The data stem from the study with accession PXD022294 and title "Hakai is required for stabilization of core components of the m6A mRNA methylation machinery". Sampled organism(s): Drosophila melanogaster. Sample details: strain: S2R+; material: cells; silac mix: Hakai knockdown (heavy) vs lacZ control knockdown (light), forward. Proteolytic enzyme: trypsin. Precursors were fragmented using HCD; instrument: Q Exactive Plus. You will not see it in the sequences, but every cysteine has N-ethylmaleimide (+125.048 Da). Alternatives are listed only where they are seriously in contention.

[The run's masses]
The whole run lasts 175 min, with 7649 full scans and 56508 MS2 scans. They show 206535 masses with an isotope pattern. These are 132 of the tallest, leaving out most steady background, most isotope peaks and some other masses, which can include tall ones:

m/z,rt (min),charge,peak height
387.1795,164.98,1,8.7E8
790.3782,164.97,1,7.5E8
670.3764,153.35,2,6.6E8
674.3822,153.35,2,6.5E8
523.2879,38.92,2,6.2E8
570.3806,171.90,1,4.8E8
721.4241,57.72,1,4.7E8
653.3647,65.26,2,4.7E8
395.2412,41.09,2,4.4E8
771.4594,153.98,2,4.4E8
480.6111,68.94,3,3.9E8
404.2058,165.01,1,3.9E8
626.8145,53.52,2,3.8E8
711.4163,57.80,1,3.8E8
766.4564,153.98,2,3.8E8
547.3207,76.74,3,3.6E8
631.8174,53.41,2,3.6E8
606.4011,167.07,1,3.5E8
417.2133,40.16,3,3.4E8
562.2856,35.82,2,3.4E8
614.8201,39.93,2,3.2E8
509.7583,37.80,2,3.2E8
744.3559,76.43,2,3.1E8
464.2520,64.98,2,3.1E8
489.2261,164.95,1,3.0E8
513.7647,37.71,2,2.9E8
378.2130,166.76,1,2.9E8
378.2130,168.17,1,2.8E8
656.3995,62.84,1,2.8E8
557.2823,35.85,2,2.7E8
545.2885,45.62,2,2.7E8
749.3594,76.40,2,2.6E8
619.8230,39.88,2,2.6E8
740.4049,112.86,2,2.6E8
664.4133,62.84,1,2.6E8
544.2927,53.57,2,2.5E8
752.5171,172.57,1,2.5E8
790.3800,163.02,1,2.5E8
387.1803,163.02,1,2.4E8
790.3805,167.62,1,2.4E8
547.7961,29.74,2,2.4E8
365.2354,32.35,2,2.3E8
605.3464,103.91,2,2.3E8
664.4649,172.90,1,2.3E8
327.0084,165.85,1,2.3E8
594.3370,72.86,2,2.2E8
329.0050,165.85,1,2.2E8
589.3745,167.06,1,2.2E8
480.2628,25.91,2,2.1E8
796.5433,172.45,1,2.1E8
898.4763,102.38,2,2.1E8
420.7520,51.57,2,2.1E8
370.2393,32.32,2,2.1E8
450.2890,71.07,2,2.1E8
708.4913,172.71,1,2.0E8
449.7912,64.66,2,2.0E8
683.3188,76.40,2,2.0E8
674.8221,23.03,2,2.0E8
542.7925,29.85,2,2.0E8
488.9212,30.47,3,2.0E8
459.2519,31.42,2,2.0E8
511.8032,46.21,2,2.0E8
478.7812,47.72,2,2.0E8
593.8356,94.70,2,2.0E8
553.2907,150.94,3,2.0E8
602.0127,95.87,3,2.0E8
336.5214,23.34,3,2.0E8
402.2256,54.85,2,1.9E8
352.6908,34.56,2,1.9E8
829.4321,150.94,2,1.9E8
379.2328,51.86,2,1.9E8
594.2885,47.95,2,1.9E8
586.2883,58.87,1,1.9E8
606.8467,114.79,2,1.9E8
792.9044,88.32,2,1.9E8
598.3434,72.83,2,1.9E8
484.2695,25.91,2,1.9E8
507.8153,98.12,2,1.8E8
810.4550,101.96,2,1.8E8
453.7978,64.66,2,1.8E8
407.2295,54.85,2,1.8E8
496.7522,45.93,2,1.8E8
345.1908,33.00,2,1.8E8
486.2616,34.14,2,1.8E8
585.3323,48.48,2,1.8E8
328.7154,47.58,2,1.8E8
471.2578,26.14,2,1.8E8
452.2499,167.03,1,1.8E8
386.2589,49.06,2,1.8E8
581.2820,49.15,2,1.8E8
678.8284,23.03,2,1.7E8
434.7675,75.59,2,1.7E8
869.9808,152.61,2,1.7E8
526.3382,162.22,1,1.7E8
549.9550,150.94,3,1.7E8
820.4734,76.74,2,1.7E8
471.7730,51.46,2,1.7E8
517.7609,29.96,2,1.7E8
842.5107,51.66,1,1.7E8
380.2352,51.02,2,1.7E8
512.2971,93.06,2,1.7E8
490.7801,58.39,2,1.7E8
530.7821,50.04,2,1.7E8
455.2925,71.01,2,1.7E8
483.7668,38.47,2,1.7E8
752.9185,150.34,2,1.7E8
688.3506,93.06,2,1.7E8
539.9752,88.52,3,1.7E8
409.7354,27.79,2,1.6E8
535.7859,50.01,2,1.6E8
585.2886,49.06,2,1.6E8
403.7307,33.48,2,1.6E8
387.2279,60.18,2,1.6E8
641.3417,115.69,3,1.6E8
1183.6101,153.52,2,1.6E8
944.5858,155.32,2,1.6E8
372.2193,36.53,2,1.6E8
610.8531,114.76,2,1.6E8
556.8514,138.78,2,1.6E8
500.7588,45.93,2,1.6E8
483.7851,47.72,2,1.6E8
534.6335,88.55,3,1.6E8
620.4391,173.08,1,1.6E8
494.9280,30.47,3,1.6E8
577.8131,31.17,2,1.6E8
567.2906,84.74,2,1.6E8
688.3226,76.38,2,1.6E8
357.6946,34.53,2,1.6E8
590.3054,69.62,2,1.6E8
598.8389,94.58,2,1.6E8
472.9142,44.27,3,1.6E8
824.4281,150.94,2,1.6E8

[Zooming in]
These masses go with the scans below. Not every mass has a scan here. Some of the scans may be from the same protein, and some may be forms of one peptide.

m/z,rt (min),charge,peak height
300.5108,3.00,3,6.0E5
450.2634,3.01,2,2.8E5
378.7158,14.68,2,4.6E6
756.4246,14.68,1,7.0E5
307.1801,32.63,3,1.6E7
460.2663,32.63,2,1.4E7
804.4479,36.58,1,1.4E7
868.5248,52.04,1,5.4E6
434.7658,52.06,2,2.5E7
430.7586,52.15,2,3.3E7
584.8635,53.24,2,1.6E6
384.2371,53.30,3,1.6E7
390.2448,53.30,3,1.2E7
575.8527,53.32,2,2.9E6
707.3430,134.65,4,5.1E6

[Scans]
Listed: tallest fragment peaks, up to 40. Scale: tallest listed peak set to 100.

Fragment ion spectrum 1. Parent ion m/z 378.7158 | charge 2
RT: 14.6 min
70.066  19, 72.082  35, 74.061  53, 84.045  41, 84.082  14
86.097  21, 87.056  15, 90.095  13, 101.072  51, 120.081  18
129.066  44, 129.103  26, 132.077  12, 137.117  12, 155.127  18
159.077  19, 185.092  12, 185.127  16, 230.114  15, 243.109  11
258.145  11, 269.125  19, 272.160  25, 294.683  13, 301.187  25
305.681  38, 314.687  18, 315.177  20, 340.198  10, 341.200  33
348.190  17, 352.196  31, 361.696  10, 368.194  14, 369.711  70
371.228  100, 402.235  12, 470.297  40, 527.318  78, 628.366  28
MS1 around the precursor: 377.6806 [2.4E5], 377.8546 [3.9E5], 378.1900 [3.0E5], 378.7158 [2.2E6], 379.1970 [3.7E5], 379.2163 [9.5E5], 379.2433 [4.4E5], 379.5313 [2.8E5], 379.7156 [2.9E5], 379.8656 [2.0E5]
Annotation: imm(V) (72.082), imm(T) (74.061), a2 (101.072), b2 (129.066), internal-TG (159.077), y1 (185.127), b3 (230.114), internal-TGV (258.145), b4-H2O (269.125), y2 (272.160), y6-H2O++ (305.681), y6++ (314.687), y7-H2O++ (341.200), b5-H2O (368.194), p-H2O++ (369.711), y3 (371.228), y4 (470.297), y5 (527.318), y6 (628.366)
Likeliest peptide: GATGVVSR(+10.01) (confidence 99%)

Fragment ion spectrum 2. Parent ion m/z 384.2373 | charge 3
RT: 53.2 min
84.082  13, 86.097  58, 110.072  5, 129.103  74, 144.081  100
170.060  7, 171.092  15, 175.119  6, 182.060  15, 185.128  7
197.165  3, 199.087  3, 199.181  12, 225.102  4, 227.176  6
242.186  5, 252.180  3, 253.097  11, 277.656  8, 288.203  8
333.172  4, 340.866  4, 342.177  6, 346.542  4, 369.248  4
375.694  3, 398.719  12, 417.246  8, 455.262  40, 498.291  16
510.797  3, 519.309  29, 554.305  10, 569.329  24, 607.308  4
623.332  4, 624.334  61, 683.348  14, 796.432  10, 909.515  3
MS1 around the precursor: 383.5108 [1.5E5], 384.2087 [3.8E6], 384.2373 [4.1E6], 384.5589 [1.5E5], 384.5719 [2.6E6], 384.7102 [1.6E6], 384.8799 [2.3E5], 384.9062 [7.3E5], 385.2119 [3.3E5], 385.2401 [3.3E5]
Annotation: imm(K-NH3) (84.082), imm(L/I) (86.097), imm(H) (110.072), y1 (175.119), b2 (242.186), y4++ (277.656), y2 (288.203), y5-H2O++ (333.172), y5++ (342.177), y8+++ (346.542), y6++ (398.719), y3 (417.246), y7++ (455.262), y8-NH3++ (510.797), y8++ (519.309), y4 (554.305), y5 (683.348), y6 (796.432), y7 (909.515)
Likeliest peptide: LKLLEHELR (confidence 99%)

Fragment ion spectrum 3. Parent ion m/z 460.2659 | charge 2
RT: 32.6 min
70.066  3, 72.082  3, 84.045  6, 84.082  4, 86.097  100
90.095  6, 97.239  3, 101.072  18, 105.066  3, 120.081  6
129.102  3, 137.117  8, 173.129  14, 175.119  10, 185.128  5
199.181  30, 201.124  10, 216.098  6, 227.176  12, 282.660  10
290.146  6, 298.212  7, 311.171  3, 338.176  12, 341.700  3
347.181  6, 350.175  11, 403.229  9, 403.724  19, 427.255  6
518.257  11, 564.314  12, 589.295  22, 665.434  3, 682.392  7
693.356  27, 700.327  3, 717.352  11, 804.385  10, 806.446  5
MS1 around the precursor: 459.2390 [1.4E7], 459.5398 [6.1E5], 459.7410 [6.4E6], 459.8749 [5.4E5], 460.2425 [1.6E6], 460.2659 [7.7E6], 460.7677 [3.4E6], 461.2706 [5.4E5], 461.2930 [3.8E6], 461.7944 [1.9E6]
Annotation: imm(E-H2O) (84.045), imm(L/I) (86.097), y1 (185.128), a2 (199.181), b2 (227.176), y4++ (282.660), y2 (298.212), y5-H2O++ (338.176), y5++ (347.181), y6++ (403.724), y3 (427.255), y4 (564.314), y5 (693.356), y6 (806.446)
Likeliest peptide: LLEHELR(+10.01) (confidence 99%)

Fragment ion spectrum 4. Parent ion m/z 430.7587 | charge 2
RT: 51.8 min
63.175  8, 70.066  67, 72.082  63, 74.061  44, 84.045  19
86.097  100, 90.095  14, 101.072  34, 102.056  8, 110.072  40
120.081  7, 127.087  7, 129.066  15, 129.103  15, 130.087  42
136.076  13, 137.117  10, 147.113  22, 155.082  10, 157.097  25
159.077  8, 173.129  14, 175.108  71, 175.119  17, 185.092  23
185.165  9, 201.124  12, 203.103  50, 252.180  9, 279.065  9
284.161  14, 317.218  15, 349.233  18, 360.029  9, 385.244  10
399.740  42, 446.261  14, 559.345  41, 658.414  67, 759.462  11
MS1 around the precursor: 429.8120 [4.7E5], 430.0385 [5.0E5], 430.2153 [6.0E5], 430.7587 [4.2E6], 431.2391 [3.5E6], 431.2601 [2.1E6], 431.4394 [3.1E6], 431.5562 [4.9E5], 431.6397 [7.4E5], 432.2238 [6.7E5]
Annotation: imm(V) (72.082), a1 (74.061), imm(E-H2O) (84.045), imm(L/I) (86.097), imm(E) (102.056), y1-H2O (129.103), y1-NH3 (130.087), y1 (147.113), internal-TV-CO (173.129), a2 (175.108), b2-H2O (185.092), internal-TV (201.124), b2 (203.103), b3-H2O (284.161), y3 (317.218), y4 (446.261), y5 (559.345), y6 (658.414), y7 (759.462)
Likeliest peptide: TTVLEGIK (confidence 99%)

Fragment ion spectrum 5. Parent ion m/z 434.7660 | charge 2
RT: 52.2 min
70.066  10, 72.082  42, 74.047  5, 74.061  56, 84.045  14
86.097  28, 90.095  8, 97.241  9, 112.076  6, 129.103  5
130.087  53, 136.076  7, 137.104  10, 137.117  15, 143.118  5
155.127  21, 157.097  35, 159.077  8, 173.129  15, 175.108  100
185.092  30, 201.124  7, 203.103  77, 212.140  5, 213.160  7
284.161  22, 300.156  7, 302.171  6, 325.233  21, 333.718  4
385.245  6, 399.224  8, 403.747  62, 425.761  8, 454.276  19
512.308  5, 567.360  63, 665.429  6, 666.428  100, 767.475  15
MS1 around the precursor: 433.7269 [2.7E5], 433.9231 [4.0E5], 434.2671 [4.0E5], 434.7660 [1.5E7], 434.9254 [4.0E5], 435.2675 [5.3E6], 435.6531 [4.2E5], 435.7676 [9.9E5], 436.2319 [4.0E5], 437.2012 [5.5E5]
Compared with scan 4, the neutral mass is about 8.01 Da heavier. Shared peaks include scan 4's b2. Shifted by that mass: scan 4's y1 to 155.127, y3 to 325.233, y4 to 454.276, y5 to 567.360, y6 to 666.428.
Annotation: imm(V) (72.082), a1 (74.061), imm(E-H2O) (84.045), imm(L/I) (86.097), y1-H2O (137.117), y1 (155.127), internal-TV-CO (173.129), a2 (175.108), b2-H2O (185.092), internal-TV (201.124), b2 (203.103), internal-VL (213.160), b3-H2O (284.161), internal-LEG (300.156), b3 (302.171), y3 (325.233), y6++ (333.718), internal-VLEG (399.224), p-H2O++ (425.761), y4 (454.276), y5 (567.360), y6 (666.428), y7 (767.475)
Likeliest peptide: TTVLEGIK(+8.01) (confidence 99%)

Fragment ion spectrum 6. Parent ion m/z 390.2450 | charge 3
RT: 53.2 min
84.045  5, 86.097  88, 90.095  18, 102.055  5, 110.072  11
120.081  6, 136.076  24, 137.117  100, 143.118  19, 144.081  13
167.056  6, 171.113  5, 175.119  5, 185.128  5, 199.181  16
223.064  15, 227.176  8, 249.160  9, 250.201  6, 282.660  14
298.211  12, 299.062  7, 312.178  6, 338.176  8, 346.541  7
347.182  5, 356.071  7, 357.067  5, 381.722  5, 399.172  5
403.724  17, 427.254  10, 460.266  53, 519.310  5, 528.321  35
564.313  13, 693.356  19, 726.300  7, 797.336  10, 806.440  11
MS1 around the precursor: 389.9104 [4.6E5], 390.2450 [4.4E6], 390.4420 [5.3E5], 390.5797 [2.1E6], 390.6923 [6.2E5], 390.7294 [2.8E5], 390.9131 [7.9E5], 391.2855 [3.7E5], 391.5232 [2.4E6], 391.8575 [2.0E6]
Against scan 3, this peptide measures about 249.20 Da heavier. Recurring here: scan 3's y2, y3, y4, y4++, y5, y5++, y6 and y6++.
Annotation: imm(E-H2O) (84.045), imm(L/I) (86.097), imm(E) (102.055), imm(H) (110.072), y1 (185.128), internal-LL-CO (199.181), internal-LL (227.176), b2 (250.201), y4++ (282.660), y2 (298.211), y5-H2O++ (338.176), y5++ (347.182), y6++ (403.724), y3 (427.254), y7++ (460.266), y8-H2O++ (519.310), y8++ (528.321), y4 (564.313), y5 (693.356), y6 (806.440)
Likeliest peptide: LK(+8.01)LLEHELR(+10.01) (confidence 99%)

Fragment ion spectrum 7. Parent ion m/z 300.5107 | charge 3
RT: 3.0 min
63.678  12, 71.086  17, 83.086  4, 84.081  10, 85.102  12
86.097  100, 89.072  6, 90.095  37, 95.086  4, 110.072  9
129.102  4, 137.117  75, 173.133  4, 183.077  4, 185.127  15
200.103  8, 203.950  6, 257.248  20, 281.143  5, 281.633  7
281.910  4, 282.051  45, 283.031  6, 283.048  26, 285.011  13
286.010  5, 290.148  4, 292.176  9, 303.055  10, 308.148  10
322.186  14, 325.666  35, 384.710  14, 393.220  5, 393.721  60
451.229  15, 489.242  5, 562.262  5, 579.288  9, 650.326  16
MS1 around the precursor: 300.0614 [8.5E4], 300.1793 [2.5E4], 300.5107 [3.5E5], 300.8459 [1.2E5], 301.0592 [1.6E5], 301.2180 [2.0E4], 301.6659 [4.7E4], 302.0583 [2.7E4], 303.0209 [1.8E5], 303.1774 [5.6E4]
Annotation: imm(L/I) (86.097), imm(H) (110.072), y1 (185.127), internal-AQ (200.103), y4-H2O++ (281.143), y4-NH3++ (281.633), y4++ (290.148), y2 (322.186), y5++ (325.666), y6++ (393.721), y3 (451.229), y4-NH3 (562.262), y4 (579.288), y5 (650.326)
Likeliest peptide: LK(+8.01)AQEHR(+10.01) (confidence 99%)

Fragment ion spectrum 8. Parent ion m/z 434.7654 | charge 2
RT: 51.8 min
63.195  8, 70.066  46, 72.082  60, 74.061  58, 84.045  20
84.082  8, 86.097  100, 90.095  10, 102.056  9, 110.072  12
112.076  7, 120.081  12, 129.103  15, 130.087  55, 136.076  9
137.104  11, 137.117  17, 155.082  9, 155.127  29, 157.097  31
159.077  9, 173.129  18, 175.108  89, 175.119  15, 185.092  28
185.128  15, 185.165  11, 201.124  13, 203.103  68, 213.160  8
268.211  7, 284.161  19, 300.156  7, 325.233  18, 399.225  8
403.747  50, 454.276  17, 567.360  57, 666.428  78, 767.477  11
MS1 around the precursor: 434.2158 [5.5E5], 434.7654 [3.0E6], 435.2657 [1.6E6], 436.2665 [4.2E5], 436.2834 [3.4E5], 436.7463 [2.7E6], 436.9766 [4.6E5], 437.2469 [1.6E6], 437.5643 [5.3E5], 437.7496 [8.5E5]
The same precursor as scan 5 and at about the same time. Shared peaks include scan 5's b2, y1, y3, y4, y5, y6 and y7.
Annotation: imm(V) (72.082), a1 (74.061), imm(E-H2O) (84.045), imm(L/I) (86.097), imm(E) (102.056), y1-H2O (137.117), y1 (155.127), internal-TV-CO (173.129), a2 (175.108), b2-H2O (185.092), internal-VL-CO (185.165), internal-TV (201.124), b2 (203.103), internal-VL (213.160), y2 (268.211), b3-H2O (284.161), internal-LEG (300.156), y3 (325.233), internal-VLEG (399.225), y4 (454.276), y5 (567.360), y6 (666.428), y7 (767.477)
Likeliest peptide: TTVLEGIK(+8.01) (confidence 99%)

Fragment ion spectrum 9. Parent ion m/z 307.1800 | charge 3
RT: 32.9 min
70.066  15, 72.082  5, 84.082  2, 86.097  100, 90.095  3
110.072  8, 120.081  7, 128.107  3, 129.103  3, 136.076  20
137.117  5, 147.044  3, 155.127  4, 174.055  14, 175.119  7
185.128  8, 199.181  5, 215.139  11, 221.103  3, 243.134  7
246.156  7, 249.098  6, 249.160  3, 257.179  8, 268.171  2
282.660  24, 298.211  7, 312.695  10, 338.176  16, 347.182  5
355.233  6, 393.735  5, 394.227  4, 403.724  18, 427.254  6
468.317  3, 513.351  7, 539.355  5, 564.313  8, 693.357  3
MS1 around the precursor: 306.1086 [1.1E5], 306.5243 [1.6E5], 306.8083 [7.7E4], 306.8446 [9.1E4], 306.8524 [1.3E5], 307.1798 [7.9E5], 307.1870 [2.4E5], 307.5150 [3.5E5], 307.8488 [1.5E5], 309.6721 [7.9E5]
Same neutral mass as scan 3, in a different charge state and at about the same time. The peaks in common include scan 3's y1, y2, y3, y4, y4++, y5, y5++ and y6++.
Annotation: imm(L/I) (86.097), imm(H) (110.072), y1 (185.128), a2 (199.181), internal-LE-CO (215.139), internal-LE (243.134), y4++ (282.660), y2 (298.211), y5-H2O++ (338.176), y5++ (347.182), y6++ (403.724), y3 (427.254), y4 (564.313), y5 (693.357)
Likeliest peptide: LLEHELR(+10.01) (confidence 99%)

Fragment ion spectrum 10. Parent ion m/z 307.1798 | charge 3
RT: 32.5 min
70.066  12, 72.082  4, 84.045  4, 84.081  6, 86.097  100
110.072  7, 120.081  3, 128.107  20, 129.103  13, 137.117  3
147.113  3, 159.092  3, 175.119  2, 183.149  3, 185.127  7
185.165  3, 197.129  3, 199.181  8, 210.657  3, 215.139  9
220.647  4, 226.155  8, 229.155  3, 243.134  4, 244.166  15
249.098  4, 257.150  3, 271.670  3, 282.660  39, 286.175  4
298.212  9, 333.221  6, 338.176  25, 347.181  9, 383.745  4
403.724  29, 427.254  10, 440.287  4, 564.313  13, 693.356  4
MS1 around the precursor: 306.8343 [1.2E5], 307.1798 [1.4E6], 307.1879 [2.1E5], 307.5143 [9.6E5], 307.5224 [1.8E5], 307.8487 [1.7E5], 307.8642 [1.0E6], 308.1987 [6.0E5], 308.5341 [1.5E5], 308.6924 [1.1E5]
Same neutral mass as scan 3, at another charge and at about the same time. Recurring here: scan 3's y1, y2, y3, y4, y4++, y5, y5++ and y6++.
Annotation: imm(E-H2O) (84.045), imm(L/I) (86.097), imm(H) (110.072), y1 (185.127), a2 (199.181), internal-LE-CO (215.139), internal-LE (243.134), y4++ (282.660), y2 (298.212), y5-H2O++ (338.176), y5++ (347.181), y6++ (403.724), y3 (427.254), y4 (564.313), y5 (693.356)
Likeliest peptide: LLEHELR(+10.01) (confidence 99%)

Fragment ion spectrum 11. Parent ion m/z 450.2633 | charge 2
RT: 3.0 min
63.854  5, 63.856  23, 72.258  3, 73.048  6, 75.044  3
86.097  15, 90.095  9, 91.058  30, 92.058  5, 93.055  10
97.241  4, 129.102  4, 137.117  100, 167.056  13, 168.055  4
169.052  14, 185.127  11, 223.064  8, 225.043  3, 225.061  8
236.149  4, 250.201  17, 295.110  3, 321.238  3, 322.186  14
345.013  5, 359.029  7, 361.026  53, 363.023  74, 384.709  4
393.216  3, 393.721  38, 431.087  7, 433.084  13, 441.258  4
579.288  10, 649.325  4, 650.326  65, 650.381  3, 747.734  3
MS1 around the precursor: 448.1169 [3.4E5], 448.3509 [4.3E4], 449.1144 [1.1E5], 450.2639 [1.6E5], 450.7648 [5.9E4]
Same neutral mass as scan 7, in a different charge state and at about the same time. Shared peaks include that scan's y1, y2, y4, y5 and y6++.
Annotation: imm(L/I) (86.097), y1 (185.127), b2 (250.201), b3 (321.238), y2 (322.186), y6++ (393.721), p-H2O++ (441.258), y4 (579.288), y5 (650.326)
Likeliest peptide: LK(+8.01)AQEHR(+10.01) (confidence 99%)

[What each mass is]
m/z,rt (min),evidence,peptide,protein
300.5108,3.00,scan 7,LK(+8.01)AQEHR(+10.01),bor
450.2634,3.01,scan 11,LK(+8.01)AQEHR(+10.01),bor
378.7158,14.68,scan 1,GATGVVSR(+10.01),bor
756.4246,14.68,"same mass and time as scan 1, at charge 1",GATGVVSR(+10.01),bor
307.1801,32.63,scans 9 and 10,LLEHELR(+10.01),bor
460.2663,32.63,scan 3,LLEHELR(+10.01),bor
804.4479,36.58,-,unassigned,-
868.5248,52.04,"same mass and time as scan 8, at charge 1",TTVLEGIK(+8.01),bor
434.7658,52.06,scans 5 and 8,TTVLEGIK(+8.01),bor
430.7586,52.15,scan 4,TTVLEGIK,bor
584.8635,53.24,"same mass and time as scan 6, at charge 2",LK(+8.01)LLEHELR(+10.01),bor
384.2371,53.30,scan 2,LKLLEHELR,bor
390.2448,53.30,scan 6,LK(+8.01)LLEHELR(+10.01),bor
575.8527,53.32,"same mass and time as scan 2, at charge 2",LKLLEHELR,bor
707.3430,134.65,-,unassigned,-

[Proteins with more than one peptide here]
- Scans 1, 2, 3, 4, 5, 6, 7, 8, 9, 10 and 11: 5 peptides of ATPase family AAA domain-containing protein 3A homolog (bor, Q9VEX6). These scans cover residues 192-200, 219-233 and 272-279 of its 604 residues.